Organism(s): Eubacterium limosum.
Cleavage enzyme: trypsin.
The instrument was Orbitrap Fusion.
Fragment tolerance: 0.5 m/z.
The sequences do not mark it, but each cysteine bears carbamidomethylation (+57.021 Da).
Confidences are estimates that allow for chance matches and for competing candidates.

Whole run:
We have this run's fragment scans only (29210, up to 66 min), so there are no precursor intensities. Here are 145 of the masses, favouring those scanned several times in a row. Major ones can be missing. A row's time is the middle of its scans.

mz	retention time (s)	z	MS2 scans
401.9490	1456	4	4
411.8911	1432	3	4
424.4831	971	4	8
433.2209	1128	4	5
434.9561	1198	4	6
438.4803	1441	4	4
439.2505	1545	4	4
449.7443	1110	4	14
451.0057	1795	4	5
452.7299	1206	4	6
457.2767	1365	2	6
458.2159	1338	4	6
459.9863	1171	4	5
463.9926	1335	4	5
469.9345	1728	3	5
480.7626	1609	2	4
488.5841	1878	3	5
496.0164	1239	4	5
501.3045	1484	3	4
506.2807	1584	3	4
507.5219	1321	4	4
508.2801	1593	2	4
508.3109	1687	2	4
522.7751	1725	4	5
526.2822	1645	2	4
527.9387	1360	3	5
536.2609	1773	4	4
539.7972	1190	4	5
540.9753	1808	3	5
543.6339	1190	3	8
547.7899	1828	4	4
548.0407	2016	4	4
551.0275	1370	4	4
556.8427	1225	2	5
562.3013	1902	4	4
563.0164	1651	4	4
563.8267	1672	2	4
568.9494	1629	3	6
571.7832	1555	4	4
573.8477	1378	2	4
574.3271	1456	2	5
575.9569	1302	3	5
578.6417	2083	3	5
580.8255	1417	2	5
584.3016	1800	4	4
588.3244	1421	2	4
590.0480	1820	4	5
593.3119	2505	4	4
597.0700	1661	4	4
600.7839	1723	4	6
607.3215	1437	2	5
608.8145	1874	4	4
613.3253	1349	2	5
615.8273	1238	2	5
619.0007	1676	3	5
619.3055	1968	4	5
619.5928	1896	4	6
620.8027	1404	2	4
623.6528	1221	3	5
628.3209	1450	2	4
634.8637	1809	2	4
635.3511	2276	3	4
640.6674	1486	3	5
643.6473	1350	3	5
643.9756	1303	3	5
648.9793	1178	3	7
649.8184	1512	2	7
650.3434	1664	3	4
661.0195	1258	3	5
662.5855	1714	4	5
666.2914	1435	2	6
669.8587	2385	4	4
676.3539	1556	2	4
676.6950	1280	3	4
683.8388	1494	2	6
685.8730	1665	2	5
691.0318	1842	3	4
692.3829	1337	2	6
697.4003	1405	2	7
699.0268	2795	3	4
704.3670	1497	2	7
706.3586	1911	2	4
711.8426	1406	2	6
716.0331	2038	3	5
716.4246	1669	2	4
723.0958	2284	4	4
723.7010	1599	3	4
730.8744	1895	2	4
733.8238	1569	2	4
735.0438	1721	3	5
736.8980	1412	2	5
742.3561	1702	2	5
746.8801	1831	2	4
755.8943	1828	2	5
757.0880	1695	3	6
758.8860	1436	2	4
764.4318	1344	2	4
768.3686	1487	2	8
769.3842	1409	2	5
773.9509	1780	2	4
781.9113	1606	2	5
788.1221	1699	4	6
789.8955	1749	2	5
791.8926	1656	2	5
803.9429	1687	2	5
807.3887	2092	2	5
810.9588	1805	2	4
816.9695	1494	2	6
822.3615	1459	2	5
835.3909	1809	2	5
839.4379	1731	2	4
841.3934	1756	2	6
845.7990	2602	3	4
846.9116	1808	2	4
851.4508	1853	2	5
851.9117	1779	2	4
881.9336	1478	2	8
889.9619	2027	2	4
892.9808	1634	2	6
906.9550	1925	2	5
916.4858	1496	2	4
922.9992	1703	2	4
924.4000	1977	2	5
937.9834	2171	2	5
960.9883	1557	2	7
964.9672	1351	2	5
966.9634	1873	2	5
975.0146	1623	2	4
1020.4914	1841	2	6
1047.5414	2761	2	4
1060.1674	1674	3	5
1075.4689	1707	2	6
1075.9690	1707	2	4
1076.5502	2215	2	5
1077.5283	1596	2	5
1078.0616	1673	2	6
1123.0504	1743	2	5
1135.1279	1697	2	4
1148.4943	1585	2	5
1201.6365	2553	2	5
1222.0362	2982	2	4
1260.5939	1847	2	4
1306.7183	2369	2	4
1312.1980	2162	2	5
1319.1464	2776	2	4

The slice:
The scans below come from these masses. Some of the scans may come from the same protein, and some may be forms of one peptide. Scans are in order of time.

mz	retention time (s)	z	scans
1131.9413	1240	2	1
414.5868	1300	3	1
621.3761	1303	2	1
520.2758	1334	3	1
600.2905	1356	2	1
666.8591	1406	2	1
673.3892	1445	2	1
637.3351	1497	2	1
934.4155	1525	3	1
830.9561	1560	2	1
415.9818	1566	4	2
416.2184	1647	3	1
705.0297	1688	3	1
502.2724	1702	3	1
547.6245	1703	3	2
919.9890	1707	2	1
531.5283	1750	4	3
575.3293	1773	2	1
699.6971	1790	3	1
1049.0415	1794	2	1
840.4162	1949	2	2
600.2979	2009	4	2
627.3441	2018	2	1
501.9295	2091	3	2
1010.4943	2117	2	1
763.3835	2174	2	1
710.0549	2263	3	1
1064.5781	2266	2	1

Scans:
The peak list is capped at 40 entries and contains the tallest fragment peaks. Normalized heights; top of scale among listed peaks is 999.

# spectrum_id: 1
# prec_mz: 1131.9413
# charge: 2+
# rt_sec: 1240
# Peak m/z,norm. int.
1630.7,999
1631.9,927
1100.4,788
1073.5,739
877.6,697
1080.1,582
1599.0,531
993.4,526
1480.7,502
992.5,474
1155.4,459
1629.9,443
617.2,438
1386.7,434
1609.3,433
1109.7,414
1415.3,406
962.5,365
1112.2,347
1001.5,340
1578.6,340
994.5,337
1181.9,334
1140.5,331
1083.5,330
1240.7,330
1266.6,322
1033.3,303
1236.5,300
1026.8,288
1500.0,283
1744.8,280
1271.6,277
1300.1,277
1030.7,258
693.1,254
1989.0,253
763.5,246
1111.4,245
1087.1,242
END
What it could be:
- VYENQSEEEYDEDNEDQK [90%]
Protein: DNA topoisomerase 3 (topB, A0AAC9QVK9)
Peak identities: y7 at 877.6; y8 at 992.5; y9 at 1155.4; y13 at 1629.9; b10 at 1271.6; b11 at 1386.7; b13 at 1630.7; b14 at 1744.8; b16 at 1989.0; b8-17 at 962.5; b13 13C at 1631.9

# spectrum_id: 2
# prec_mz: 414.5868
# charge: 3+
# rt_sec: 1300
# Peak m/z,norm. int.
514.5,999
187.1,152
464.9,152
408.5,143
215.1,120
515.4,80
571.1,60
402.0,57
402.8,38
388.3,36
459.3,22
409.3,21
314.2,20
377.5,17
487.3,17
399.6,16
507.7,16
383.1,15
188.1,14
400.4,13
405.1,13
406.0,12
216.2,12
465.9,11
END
What it could be:
- TLVLAEKPSVGK [90%]
Protein: DNA topoisomerase 3 (topB, A0AAC9QVK9)
Peak identities: y8^2 at 408.5; y9^2 at 464.9; y10^2 at 514.5; y11^2 at 571.1; b2 at 215.1; a2 or y2-17 at 187.1

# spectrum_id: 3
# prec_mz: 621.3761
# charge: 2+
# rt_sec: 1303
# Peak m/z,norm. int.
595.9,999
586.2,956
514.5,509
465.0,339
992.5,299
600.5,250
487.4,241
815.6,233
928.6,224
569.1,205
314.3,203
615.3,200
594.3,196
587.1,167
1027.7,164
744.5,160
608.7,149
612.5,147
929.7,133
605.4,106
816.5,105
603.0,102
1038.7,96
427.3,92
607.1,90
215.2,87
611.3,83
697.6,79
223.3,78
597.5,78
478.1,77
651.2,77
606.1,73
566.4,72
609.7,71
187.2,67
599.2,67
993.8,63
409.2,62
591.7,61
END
Same neutral mass as scan 2, at another charge and at about the same time. The peaks in common include that scan's b2, y9^2 and y10^2.
What it could be:
- TLVLAEKPSVGK [99%]
Protein: DNA topoisomerase 3 (topB, A0AAC9QVK9)
Peak identities: y5 at 487.4; y6 at 615.3; y7 at 744.5; y8 at 815.6; y9 at 928.6; y9^2 at 465.0; y10 at 1027.7; y10^2 at 514.5; b2 at 215.2; b3 at 314.3; b4 at 427.3; b10 at 1038.7; y6-18 at 597.5; parent-18^2 at 612.5; y8 13C at 816.5; y9 13C at 929.7

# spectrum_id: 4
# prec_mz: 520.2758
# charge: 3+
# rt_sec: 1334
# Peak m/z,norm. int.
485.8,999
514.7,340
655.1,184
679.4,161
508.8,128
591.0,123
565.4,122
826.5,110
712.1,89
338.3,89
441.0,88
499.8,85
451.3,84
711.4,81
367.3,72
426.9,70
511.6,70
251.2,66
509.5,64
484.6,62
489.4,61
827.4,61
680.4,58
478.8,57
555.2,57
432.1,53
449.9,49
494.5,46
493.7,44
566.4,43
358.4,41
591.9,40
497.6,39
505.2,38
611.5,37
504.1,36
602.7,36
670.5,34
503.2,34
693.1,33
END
What it could be:
- HLKPGAEFNNLYR [99%]
Protein: DNA topoisomerase 3 (topB, A0AAC9QVK9)
Peak identities: y2 at 338.3; y3 at 451.3; y4 at 565.4; y5 at 679.4; y6 at 826.5; y10^2 at 591.0; y11^2 at 655.1; y12^2 at 711.4; b2 at 251.2; b7^2 at 367.3; b8^2 at 441.0; b11^2 at 611.5; b12^2 at 693.1; parent-18^3 at 514.7; y4 13C at 566.4; y5 13C at 680.4; y6 13C at 827.4

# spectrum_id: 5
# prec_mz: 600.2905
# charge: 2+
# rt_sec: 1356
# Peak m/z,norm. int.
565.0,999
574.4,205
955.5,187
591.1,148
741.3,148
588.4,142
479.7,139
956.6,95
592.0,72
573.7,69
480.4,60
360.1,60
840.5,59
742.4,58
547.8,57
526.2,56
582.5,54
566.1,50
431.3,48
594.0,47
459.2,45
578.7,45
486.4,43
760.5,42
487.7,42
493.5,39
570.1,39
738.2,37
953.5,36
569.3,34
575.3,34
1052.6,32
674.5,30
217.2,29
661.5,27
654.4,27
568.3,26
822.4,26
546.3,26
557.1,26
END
What it could be:
- LMDVSQSTYR [99%]
Protein: Uncharacterized protein (B2M23_08535, A0AAC9QTU9)
Peak identities: y4 at 526.2; y5 at 654.4; y6 at 741.3; y7 at 840.5; y8 at 955.5; b3 at 360.1; b4 at 459.2; b5 at 546.3; y7-18 at 822.4; a2 at 217.2; a4 at 431.3; parent-18^2 at 591.1; y6 13C at 742.4; y8 13C at 956.6

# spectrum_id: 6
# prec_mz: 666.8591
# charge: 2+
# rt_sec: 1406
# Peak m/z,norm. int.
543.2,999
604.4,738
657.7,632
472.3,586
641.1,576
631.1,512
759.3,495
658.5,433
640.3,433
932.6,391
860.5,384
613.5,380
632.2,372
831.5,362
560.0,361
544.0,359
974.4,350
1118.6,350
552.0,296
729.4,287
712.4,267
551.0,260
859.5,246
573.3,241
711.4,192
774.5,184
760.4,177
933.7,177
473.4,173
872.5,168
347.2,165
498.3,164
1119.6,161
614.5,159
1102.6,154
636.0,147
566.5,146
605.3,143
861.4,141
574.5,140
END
What it could be:
- TLGETGGIGTVATR [90%]
Protein: DNA topoisomerase 3 (topB, A0AAC9QVK9)
Peak identities: y3 at 347.2; y6 at 604.4; y8 at 774.5; y9 at 831.5; y10 at 932.6; y12 at 1118.6; y12^2 at 560.0; b8 at 729.4; y12-18^2 at 551.0; b8-18 at 711.4; a10 at 859.5; parent-18^2 at 657.7; y6 13C at 605.3; y10 13C at 933.7; y12 13C at 1119.6

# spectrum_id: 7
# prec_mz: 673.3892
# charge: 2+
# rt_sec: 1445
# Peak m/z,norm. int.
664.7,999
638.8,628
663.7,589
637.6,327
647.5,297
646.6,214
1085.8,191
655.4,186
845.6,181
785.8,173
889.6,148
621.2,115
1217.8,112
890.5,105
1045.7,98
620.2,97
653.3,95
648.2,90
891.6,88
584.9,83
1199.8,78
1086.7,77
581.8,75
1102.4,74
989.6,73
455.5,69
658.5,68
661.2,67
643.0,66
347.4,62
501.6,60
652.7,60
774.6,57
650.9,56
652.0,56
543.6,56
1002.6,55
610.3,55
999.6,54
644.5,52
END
What it could be:
- KGDSLAVSQISLK [99%]
Protein: DNA topoisomerase 3 (topB, A0AAC9QVK9)
Peak identities: y3 at 347.4; y7 at 774.6; y8 at 845.6; y10 at 1045.7; y12 at 1217.8; b10 at 999.6; y6-17 at 658.5; parent-18^2 at 664.7

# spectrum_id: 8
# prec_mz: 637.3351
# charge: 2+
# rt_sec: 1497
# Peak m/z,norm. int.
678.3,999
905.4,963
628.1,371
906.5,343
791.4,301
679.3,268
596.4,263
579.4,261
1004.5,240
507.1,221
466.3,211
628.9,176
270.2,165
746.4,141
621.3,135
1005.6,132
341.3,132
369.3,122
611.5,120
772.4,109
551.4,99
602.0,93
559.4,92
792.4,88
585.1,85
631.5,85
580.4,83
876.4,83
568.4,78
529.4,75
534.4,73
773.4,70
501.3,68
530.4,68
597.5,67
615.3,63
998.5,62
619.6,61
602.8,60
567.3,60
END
What it could be:
- VGLVNIGSEEEK [99%]
Protein: Phosphate acyltransferase (plsX, A0ABT5UUI9)
Peak identities: y4 at 534.4; y5 at 621.3; y6 at 678.3; y7 at 791.4; y8 at 905.4; y9 at 1004.5; y10^2 at 559.4; b3 at 270.2; b4 at 369.3; b6 at 596.4; b10 at 998.5; b5-17 at 466.3; b6-17 at 579.4; a4 at 341.3; a6 at 568.4; parent-18^2 at 628.1; b6-17 13C at 580.4; b6 13C at 597.5; y6 13C at 679.3; y7 13C at 792.4; y8 13C at 906.5; y9 13C at 1005.6

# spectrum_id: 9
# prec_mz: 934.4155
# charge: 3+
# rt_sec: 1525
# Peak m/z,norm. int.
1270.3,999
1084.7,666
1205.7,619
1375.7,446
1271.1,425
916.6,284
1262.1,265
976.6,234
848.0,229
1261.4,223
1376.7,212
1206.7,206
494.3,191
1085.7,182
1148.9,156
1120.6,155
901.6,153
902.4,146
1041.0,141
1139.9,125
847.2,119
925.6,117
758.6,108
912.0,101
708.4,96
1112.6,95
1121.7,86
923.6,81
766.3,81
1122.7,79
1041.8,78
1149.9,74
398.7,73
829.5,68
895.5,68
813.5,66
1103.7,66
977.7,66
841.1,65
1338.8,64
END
What it could be:
- VYENQSEEEYDEDNEDQKLPSLK [99%]
Protein: DNA topoisomerase 3 (topB, A0AAC9QVK9)
Peak identities: y7 at 813.5; y12^2 at 708.4; y15^2 at 912.0; y16^2 at 976.6; y17^2 at 1041.0; y18^2 at 1084.7; y19^2 at 1148.9; y20^2 at 1205.7; y21^2 at 1270.3; y22^3 at 901.6; b12^2 at 758.6; y13^2 or y19^3 at 766.3; y21^3 or y14^2 at 847.2; y19-18^2 or y19-17^2 at 1139.9

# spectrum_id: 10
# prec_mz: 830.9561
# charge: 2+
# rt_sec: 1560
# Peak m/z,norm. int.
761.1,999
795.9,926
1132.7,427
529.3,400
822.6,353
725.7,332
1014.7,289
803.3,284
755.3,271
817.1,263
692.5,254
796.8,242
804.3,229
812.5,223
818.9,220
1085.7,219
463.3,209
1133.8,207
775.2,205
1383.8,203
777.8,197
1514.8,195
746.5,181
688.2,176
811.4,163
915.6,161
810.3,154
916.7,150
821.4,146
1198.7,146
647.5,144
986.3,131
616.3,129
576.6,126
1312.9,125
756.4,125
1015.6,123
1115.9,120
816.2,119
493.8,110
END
What it could be:
- RKEDSSLVVALNAMK [99%]
Protein: Phosphate acyltransferase (plsX, A0ABT5UUI9)
Peak identities: y4 at 463.3; y6 at 647.5; y7 at 746.5; y11 at 1132.7; b4 at 529.3; b5 at 616.3; b8 at 915.6; b9 at 1014.7; b10 at 1085.7; b11 at 1198.7; b12 at 1312.9; b13 at 1383.8; b13^2 at 692.5; b14 at 1514.8; b9 13C at 1015.6; y11 13C at 1133.8

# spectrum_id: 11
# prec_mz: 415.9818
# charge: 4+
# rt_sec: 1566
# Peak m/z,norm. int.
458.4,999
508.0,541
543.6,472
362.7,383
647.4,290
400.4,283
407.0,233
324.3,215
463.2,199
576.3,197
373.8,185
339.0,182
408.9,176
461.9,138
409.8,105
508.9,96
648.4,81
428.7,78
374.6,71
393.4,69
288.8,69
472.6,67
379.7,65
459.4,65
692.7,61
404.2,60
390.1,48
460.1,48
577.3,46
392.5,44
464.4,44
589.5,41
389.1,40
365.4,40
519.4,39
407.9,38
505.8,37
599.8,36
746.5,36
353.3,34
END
Same neutral mass as scan 10, at another charge and at about the same time. Recurring here: scan 10's y4, y6 and y7.
What it could be:
- RKEDSSLVVALNAMK [99%]
Protein: Phosphate acyltransferase (plsX, A0ABT5UUI9)
Peak identities: y4 at 463.2; y5 at 576.3; y6 at 647.4; y6^2 at 324.3; y7 at 746.5; y7^2 at 373.8; b7^2 at 408.9; b8^2 at 458.4; b9^2 at 508.0; b9^3 at 339.0; b10^2 at 543.6; b10^3 at 362.7; b11^2 at 599.8; y4 13C at 464.4; y5 13C at 577.3; y6 13C at 648.4

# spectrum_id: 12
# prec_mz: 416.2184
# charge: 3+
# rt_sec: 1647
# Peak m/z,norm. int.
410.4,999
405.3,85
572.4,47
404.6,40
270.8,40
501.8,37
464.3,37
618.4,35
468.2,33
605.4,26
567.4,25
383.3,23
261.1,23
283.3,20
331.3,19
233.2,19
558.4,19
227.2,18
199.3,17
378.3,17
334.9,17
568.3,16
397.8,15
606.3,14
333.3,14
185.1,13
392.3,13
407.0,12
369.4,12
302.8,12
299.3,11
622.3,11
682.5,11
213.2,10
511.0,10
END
What it could be:
- LLHGFGGTMWK [99%]
Protein: D-isomer specific 2-hydroxyacid dehydrogenase family protein (PTZ04_16415, A0ABT5US96)
Peak identities: y3 at 464.3; y4^2 at 283.3; y10^2 at 567.4; y5-17 at 605.4; y9-18^2 at 501.8; b8-18^2 at 383.3; parent-18^3 at 410.4

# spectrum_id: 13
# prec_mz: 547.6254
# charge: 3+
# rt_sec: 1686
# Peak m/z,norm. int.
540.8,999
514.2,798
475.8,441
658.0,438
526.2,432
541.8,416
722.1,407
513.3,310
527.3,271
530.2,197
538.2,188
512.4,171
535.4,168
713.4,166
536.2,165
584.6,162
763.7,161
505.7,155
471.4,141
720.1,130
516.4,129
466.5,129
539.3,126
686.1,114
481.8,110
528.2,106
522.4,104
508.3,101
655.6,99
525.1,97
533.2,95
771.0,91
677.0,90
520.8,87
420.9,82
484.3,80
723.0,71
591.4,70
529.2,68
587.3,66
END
What it could be:
- TPQFILTWQGQHGK [99%]
Protein: DNA topoisomerase 3 (topB, A0AAC9QVK9)
Peak identities: y5 at 526.2; y7^2 at 420.9; y8^2 at 471.4; y10^2 at 584.6; y11^2 at 658.0; y12^2 at 722.1; y13^3 at 514.2; b5 at 587.3

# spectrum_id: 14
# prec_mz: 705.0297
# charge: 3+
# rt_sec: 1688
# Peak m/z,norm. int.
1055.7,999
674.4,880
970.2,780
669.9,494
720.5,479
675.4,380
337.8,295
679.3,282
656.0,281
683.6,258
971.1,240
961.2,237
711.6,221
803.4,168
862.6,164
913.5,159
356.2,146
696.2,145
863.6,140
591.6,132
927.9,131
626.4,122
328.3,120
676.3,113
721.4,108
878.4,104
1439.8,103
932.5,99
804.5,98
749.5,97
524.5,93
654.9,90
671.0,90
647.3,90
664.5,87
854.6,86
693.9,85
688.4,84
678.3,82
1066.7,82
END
What it could be:
- VLHAQTVIGFDEEPAM(ox)AIR [99%]
Protein: Phosphate acyltransferase (plsX, A0ABT5UUI9)
Peak identities: y6 at 674.4; y6^2 at 337.8; y7 at 803.4; y8 at 932.5; y9^2 at 524.5; y11^2 at 626.4; b7 at 749.5; b8 at 862.6; b10 at 1066.7; b11^2 at 591.6; b12^2 at 656.0; b13 at 1439.8; b13^2 at 720.5; b16^2 at 878.4; b17^2 at 913.5; b18^2 at 970.2; b13-18^2 at 711.6; b18-18^2 at 961.2; y6 13C at 675.4

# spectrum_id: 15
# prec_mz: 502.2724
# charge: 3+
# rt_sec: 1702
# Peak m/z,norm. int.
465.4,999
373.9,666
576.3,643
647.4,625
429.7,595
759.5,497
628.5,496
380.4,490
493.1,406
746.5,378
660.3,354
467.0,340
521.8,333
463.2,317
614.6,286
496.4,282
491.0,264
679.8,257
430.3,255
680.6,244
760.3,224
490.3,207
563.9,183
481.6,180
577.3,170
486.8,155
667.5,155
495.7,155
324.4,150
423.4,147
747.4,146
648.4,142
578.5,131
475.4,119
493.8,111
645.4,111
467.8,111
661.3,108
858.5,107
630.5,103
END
Compared with scan 10, this peptide measures about 156.10 Da lighter. The peaks in common include that scan's y4, y6 and y7. Moved by the same mass, divided by the ion's charge: scan 10's b8 to 759.5 (b7 here), b9 to 858.5 (b8 here), b13^2 to 614.6 (b12^2 here).
What it could be:
- KEDSSLVVALNAMK [99%]
Protein: Phosphate acyltransferase (plsX, A0ABT5UUI9)
Peak identities: y4 at 463.2; y5 at 576.3; y6 at 647.4; y6^2 at 324.4; y7 at 746.5; y7^2 at 373.9; y8^2 at 423.4; b6 at 660.3; b7 at 759.5; b7^2 at 380.4; b8 at 858.5; b8^2 at 429.7; b9^2 at 465.4; b10^2 at 521.8; b12^2 at 614.6; b13^2 or y13-18^2 at 679.8; parent-18^3 at 496.4; y5 13C at 577.3; y6 13C at 648.4; b6 13C at 661.3; y7 13C at 747.4; b7 13C at 760.3

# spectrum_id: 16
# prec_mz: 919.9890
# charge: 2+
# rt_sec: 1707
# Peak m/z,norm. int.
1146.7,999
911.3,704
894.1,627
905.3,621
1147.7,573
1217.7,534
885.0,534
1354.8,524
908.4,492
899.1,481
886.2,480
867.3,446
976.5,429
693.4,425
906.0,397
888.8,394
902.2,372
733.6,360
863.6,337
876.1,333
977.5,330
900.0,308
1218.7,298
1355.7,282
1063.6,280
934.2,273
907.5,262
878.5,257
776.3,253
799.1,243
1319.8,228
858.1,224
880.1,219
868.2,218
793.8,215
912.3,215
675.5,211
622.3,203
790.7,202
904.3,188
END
What it could be:
- ATALQHAGLAESSVWGLK [90%]
Protein: PepSY domain-containing protein (B2M23_00430, A0AAC9W1I4)
Peak identities: y9 at 976.5; y11 at 1146.7; y12 at 1217.7; y13 at 1354.8; b6 at 622.3; b7 at 693.4; b9 at 863.6; b11 at 1063.6; b16^2 at 790.7; b7-18 at 675.5; b14-17 at 1319.8; parent-18^2 at 911.3; y9 13C at 977.5; y11 13C at 1147.7; y12 13C at 1218.7; y13 13C at 1355.7

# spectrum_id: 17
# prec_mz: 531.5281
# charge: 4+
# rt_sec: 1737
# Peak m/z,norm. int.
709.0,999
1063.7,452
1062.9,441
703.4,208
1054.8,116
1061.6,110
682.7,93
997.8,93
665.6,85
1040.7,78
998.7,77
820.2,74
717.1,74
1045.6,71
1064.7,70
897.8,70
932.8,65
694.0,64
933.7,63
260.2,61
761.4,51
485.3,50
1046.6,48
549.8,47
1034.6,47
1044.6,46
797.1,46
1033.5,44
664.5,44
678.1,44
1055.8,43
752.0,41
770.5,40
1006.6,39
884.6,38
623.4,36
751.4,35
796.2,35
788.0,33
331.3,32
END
What it could be: no peptide assigned

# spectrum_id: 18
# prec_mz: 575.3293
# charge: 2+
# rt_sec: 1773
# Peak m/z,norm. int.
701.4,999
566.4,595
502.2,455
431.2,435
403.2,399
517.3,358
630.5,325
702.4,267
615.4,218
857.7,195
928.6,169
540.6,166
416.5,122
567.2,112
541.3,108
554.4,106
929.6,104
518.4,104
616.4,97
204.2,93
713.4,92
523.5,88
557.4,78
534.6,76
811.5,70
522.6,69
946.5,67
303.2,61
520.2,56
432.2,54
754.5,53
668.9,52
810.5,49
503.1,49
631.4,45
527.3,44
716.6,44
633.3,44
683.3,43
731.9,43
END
What it could be:
- EYGVALTLVGK [99%]
Protein: Phosphate acyltransferase (plsX, A0ABT5UUI9)
Peak identities: y2 at 204.2; y3 at 303.2; y4 at 416.5; y5 at 517.3; y6 at 630.5; y7 at 701.4; y9 at 857.7; b5 at 520.2; b6 at 633.3; b9 at 946.5; b4-18 at 431.2; b6-18 at 615.4; b9-18 at 928.6; parent-18^2 at 566.4; parent-17^2 at 567.2; y5 13C at 518.4; b6-18 13C at 616.4; y6 13C at 631.4; y7 13C at 702.4; b9-18 13C at 929.6

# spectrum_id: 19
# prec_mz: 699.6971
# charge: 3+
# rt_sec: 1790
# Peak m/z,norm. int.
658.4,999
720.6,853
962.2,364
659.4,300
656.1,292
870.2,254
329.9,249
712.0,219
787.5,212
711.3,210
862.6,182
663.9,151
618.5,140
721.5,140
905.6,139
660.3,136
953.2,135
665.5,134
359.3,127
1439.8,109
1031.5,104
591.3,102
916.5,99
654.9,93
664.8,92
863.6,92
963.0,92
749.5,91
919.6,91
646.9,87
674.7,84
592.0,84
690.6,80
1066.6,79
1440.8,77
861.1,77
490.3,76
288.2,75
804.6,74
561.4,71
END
Against scan 14, the neutral mass is about 16.00 Da lighter. The peaks in common include that scan's b7, b8, b10, b11^2, b12^2, b13 and b13^2. Moved by the same mass, divided by the ion's charge: that scan's b16^2 to 870.2, b17^2 to 905.6, b18^2 to 962.2, y6 to 658.4, y6^2 to 329.9.
What it could be:
- VLHAQTVIGFDEEPAMAIR [99%]
Protein: Phosphate acyltransferase (plsX, A0ABT5UUI9)
Peak identities: y2 at 288.2; y3 at 359.3; y4 at 490.3; y5 at 561.4; y6 at 658.4; y6^2 at 329.9; y7 at 787.5; y8 at 916.5; y9 at 1031.5; y11^2 at 618.5; y12^2 at 674.7; b7 at 749.5; b8 at 862.6; b9 at 919.6; b10 at 1066.6; b11^2 at 591.3; b12^2 at 656.1; b13 at 1439.8; b13^2 at 720.6; b15^2 at 804.6; b16^2 at 870.2; b17^2 at 905.6; b18^2 at 962.2; b12-18^2 at 646.9; b13-18^2 at 711.3; b16-18^2 at 861.1; b18-18^2 at 953.2; y6 13C at 659.4; b8 13C at 863.6; b13 13C at 1440.8

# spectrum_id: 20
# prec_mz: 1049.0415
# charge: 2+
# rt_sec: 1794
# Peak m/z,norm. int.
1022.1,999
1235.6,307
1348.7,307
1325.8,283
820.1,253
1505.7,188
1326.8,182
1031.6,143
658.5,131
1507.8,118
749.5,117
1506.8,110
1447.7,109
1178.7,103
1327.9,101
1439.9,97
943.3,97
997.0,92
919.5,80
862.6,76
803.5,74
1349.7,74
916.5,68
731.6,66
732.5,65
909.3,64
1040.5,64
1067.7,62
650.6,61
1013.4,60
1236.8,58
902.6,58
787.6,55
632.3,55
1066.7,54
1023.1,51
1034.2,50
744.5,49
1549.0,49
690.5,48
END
Same neutral mass as scan 19, at another charge and at about the same time. Shared peaks include that scan's b8, b9, b10, b13, y6, y7, y8 and y9.
What it could be:
- VLHAQTVIGFDEEPAMAIR [99%]
Protein: Phosphate acyltransferase (plsX, A0ABT5UUI9)
Peak identities: y6 at 658.5; y7 at 787.6; y8 at 916.5; y9 at 1031.6; y10 at 1178.7; y11 at 1235.6; y12 at 1348.7; y13 at 1447.7; y14 at 1549.0; y17^2 at 943.3; b6 at 650.6; b7 at 749.5; b8 at 862.6; b9 at 919.5; b10 at 1066.7; b13 at 1439.9; b6-18 at 632.3; b7-18 at 731.6; b9-17 at 902.6; y11 13C at 1236.8; y12 13C at 1349.7

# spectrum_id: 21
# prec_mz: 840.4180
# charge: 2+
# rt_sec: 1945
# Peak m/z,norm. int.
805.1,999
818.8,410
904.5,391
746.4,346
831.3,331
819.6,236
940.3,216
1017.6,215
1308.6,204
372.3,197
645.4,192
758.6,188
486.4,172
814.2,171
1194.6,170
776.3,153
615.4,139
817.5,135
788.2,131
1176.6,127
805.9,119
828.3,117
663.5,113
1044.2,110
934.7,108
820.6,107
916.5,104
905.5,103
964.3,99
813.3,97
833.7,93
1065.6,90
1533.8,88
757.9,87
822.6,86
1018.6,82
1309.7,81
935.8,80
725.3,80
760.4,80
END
What it could be:
- FTEATLLSAMENPQK [99%]
Protein: DNA topoisomerase 3 (topB, A0AAC9QVK9)
Peak identities: y3 at 372.3; y4 at 486.4; y5 at 615.4; y6 at 746.4; y7 at 817.5; y8 at 904.5; y9 at 1017.6; b6 at 663.5; b9 at 934.7; b10 at 1065.6; b11 at 1194.6; b12 at 1308.6; b14 at 1533.8; b6-18 at 645.4; b9-18 at 916.5; b11-18 at 1176.6; parent-18^2 at 831.3; y8 13C at 905.5; b9 13C at 935.8; y9 13C at 1018.6; b12 13C at 1309.7

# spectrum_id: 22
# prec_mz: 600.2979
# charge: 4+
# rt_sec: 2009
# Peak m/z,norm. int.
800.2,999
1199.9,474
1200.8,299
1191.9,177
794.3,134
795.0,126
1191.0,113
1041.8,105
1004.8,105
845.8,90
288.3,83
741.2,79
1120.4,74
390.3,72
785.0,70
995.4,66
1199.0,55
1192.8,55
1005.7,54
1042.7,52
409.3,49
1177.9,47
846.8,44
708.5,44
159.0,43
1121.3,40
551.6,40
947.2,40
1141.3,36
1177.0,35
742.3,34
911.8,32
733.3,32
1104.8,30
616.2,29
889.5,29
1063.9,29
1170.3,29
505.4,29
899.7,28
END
What it could be: unassigned

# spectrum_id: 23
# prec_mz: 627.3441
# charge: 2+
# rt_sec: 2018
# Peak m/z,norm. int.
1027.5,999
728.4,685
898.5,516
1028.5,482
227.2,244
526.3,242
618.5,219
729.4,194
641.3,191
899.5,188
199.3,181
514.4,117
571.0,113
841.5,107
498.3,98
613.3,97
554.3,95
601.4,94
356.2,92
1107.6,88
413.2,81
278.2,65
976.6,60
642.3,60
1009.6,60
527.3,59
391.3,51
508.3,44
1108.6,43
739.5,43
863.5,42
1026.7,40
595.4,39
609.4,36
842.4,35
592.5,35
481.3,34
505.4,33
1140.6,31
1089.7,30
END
What it could be:
- LLEGLSSYLMK [99%]
Protein: Phosphate acyltransferase (plsX, A0ABT5UUI9)
Peak identities: y2 at 278.2; y3 at 391.3; y4 at 554.3; y5 at 641.3; y6 at 728.4; y7 at 841.5; y8 at 898.5; y9 at 1027.5; y9^2 at 514.4; y10 at 1140.6; y10^2 at 571.0; b2 at 227.2; b3 at 356.2; b4 at 413.2; b5 at 526.3; b6 at 613.3; b8 at 863.5; b9 at 976.6; b10 at 1107.6; y9-18 at 1009.6; y9-18^2 at 505.4; b5-18 at 508.3; b6-18 at 595.4; b10-18 at 1089.7; a2 at 199.3; a5 at 498.3; parent-18^2 at 618.5; b5 13C at 527.3; y5 13C at 642.3; y6 13C at 729.4; y7 13C at 842.4; y8 13C at 899.5; y9 13C at 1028.5; b10 13C at 1108.6

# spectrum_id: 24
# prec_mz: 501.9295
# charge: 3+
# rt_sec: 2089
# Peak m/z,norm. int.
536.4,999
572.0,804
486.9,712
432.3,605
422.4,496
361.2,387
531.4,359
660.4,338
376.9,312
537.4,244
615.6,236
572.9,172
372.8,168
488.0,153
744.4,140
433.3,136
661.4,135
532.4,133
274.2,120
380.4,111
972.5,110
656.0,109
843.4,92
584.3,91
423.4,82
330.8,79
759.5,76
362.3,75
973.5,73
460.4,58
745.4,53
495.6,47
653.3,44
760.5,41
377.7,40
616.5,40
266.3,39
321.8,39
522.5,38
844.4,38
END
What it could be:
- EAFEALAQLVAEGR [90%]
Protein: Uncharacterized protein (ELLFYP34_03242, A0A6N3E3N3)
Peak identities: y3 at 361.2; y4 at 432.3; y5 at 531.4; y5^2 at 266.3; y8 at 843.4; y8^2 at 422.4; y3 13C at 362.3; y4 13C at 433.3; y5 13C at 532.4; y8 13C at 844.4

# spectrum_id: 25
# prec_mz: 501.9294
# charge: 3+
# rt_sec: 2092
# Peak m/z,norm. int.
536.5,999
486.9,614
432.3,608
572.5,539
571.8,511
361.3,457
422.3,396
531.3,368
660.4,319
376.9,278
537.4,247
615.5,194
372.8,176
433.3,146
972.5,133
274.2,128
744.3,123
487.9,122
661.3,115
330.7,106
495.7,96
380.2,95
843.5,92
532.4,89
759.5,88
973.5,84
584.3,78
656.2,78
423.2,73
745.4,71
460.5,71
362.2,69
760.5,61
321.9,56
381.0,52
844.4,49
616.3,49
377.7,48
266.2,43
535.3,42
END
The same precursor as scan 24 and at about the same time. Shared peaks include that scan's y3, y4, y5, y5^2, y8 and y8^2.
What it could be:
- EAFEALAQLVAEGR [90%]
Protein: Uncharacterized protein (ELLFYP34_03242, A0A6N3E3N3)
Peak identities: y3 at 361.3; y4 at 432.3; y5 at 531.3; y5^2 at 266.2; y8 at 843.5; y8^2 at 422.3; b11^2 at 572.5; y3 13C at 362.2; y4 13C at 433.3; y5 13C at 532.4; y8 13C at 844.4

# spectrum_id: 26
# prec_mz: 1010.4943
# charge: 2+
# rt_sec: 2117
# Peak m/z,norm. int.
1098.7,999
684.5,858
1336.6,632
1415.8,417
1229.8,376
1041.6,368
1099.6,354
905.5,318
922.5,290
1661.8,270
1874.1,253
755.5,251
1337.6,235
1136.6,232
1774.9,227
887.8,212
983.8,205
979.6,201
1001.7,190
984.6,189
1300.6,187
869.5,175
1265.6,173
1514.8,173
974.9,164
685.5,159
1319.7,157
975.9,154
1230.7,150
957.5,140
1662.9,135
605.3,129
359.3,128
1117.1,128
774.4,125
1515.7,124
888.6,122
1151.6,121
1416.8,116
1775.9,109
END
What it could be:
- MNIFVDAMGGDNAPVEIVK [99%]
Protein: Phosphate acyltransferase (plsX, A0ABT5UUI9)
Peak identities: y6 at 684.5; y7 at 755.5; y8 at 869.5; y9 at 984.6; y10 at 1041.6; y11 at 1098.7; y12 at 1229.8; y13 at 1300.6; y14 at 1415.8; y15 at 1514.8; b5 at 605.3; b8 at 922.5; b9 at 979.6; b11 at 1151.6; b12 at 1265.6; b13 at 1336.6; b16 at 1661.8; b18 at 1874.1; b7-17 at 774.4; b8-17 at 905.5; b13-17 at 1319.7; y3 or b3 at 359.3; b17 or y17 at 1774.9; parent-18^2 at 1001.7; y6 13C at 685.5; y11 13C at 1099.6; y12 13C at 1230.7; b13 13C at 1337.6; y14 13C at 1416.8; b16 13C at 1662.9

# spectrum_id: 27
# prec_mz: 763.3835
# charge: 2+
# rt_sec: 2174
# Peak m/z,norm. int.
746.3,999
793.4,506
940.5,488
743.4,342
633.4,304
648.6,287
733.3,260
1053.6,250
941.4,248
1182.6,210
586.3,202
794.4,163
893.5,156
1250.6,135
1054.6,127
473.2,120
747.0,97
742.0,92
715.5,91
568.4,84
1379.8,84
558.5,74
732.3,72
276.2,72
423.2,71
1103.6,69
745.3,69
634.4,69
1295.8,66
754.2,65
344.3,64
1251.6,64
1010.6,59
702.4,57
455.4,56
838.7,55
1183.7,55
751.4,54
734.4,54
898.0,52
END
What it could be:
- TEIELFCPLFEK [99%]
Protein: Uncharacterized protein (B2M23_10165, A0AAC9QUF8)
Peak identities: y2 at 276.2; y3 at 423.2; y5 at 633.4; y6 at 793.4; y7 at 940.5; y8 at 1053.6; y9 at 1182.6; y10 at 1295.8; y10^2 at 648.6; b3 at 344.3; b4 at 473.2; b5 at 586.3; b6 at 733.3; b7 at 893.5; b9 at 1103.6; b10 at 1250.6; b11 at 1379.8; b4-18 at 455.4; b5-18 at 568.4; b6-18 at 715.5; a5 at 558.5; y5 13C at 634.4; b6 13C at 734.4; y6 13C at 794.4; y7 13C at 941.4; y8 13C at 1054.6; y9 13C at 1183.7; b10 13C at 1251.6

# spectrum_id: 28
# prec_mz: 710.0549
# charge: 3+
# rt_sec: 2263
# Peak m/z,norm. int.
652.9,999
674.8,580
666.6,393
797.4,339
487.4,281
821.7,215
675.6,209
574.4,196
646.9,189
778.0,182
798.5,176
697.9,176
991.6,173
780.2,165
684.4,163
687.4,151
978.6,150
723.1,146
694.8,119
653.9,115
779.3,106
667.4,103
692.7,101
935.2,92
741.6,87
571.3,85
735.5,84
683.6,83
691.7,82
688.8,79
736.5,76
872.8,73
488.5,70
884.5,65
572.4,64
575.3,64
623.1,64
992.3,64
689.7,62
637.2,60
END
What it could be:
- GDPDSVLISAGSTGALLSGGLLK [90%]
Protein: Phosphate acyltransferase (plsX, A0ABT5UUI9)
Peak identities: y5 at 487.4; y6 at 574.4; y7 at 687.4; y14^2 at 623.1; y15^2 at 666.6; y16^2 at 723.1; y19^2 at 872.8; y21^2 at 978.6; b6 at 571.3; b7 at 684.4; b8 at 797.4; b9 at 884.5; b17^2 at 778.0; b18^2 at 821.7; b21^2 at 935.2; b22^2 at 991.6; b8-18 or y17^2 at 779.3; y5 13C at 488.5; y6 13C at 575.3; b8 13C at 798.5

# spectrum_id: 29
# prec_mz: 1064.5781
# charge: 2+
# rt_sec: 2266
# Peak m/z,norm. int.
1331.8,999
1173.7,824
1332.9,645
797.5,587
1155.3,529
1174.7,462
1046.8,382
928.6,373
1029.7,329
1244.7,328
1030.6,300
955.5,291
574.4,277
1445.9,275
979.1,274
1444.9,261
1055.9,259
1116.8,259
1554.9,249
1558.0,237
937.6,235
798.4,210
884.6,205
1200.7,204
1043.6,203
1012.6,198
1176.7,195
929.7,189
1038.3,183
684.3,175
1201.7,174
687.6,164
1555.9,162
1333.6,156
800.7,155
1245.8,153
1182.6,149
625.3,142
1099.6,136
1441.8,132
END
Same neutral mass as scan 28, at another charge and at about the same time. Recurring here: that scan's b7, b8, b9, y6 and y7.
What it could be:
- GDPDSVLISAGSTGALLSGGLLK [99%]
Protein: Phosphate acyltransferase (plsX, A0ABT5UUI9)
Peak identities: y6 at 574.4; y7 at 687.6; y8 at 800.7; y10 at 928.6; y11 at 1029.7; y12 at 1116.8; y13 at 1173.7; y14 at 1244.7; y15 at 1331.8; y16 at 1444.9; y17 at 1558.0; b7 at 684.3; b8 at 797.5; b9 at 884.6; b10 at 955.5; b13 at 1200.7; b16 at 1441.8; b17 at 1554.9; b10-18 at 937.6; b13-18 at 1182.6; b11 or y11-17 at 1012.6; b12 or y12-17 at 1099.6; parent-18^2 at 1055.9; b8 13C at 798.4; y10 13C at 929.7; y13 13C at 1174.7; b13 13C at 1201.7; y14 13C at 1245.8; y15 13C at 1332.9; y16 13C at 1445.9; b17 13C at 1555.9

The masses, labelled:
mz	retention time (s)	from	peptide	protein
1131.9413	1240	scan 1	VYENQSEEEYDEDNEDQK	topB
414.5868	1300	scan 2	TLVLAEKPSVGK	topB
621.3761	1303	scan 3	TLVLAEKPSVGK	topB
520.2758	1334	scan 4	HLKPGAEFNNLYR	topB
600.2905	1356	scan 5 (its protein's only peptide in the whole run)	LMDVSQSTYR	Uncharacterized protein (A0AAC9QTU9) (rests on one peptide)
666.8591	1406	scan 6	TLGETGGIGTVATR	topB
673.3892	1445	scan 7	KGDSLAVSQISLK	topB
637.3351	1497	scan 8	VGLVNIGSEEEK	plsX
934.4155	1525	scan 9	VYENQSEEEYDEDNEDQKLPSLK	topB
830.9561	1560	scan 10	RKEDSSLVVALNAMK	plsX
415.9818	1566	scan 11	RKEDSSLVVALNAMK	plsX
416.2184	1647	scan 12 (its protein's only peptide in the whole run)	LLHGFGGTMWK	D-isomer specific 2-hydroxyacid dehydrogenase family protein (A0ABT5US96) (rests on one peptide)
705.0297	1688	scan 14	VLHAQTVIGFDEEPAM(ox)AIR	plsX
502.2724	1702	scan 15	KEDSSLVVALNAMK	plsX
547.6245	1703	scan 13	TPQFILTWQGQHGK	topB
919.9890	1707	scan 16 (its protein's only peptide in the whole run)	ATALQHAGLAESSVWGLK	PepSY domain-containing protein (A0AAC9W1I4) (rests on one peptide)
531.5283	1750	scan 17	unassigned	-
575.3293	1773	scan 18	EYGVALTLVGK	plsX
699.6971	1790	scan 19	VLHAQTVIGFDEEPAMAIR	plsX
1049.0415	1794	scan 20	VLHAQTVIGFDEEPAMAIR	plsX
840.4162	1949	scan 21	FTEATLLSAMENPQK	topB
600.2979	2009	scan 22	unassigned	-
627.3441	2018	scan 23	LLEGLSSYLMK	plsX
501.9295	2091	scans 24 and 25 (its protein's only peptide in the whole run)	EAFEALAQLVAEGR	Uncharacterized protein (A0A6N3E3N3) (rests on one peptide)
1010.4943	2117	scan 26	MNIFVDAMGGDNAPVEIVK	plsX
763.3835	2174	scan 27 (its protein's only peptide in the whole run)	TEIELFCPLFEK	Uncharacterized protein (A0AAC9QUF8) (rests on one peptide)
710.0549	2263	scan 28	GDPDSVLISAGSTGALLSGGLLK	plsX
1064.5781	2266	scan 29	GDPDSVLISAGSTGALLSGGLLK	plsX

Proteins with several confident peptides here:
- Scans 1, 2, 3, 4, 6, 7, 9, 13 and 21: 8 peptides of DNA topoisomerase 3 (topB, A0AAC9QVK9). These scans cover residues 6-17, 148-160, 223-236, 434-469, 479-493 and 504-517 of its 729 residues.
- Scans 8, 10, 11, 14, 15, 18, 19, 20, 23, 26, 28 and 29: 8 peptides of Phosphate acyltransferase (plsX, A0ABT5UUI9). These scans cover residues 1-19, 27-37, 57-113, 174-185 and 234-244 of its 338 residues.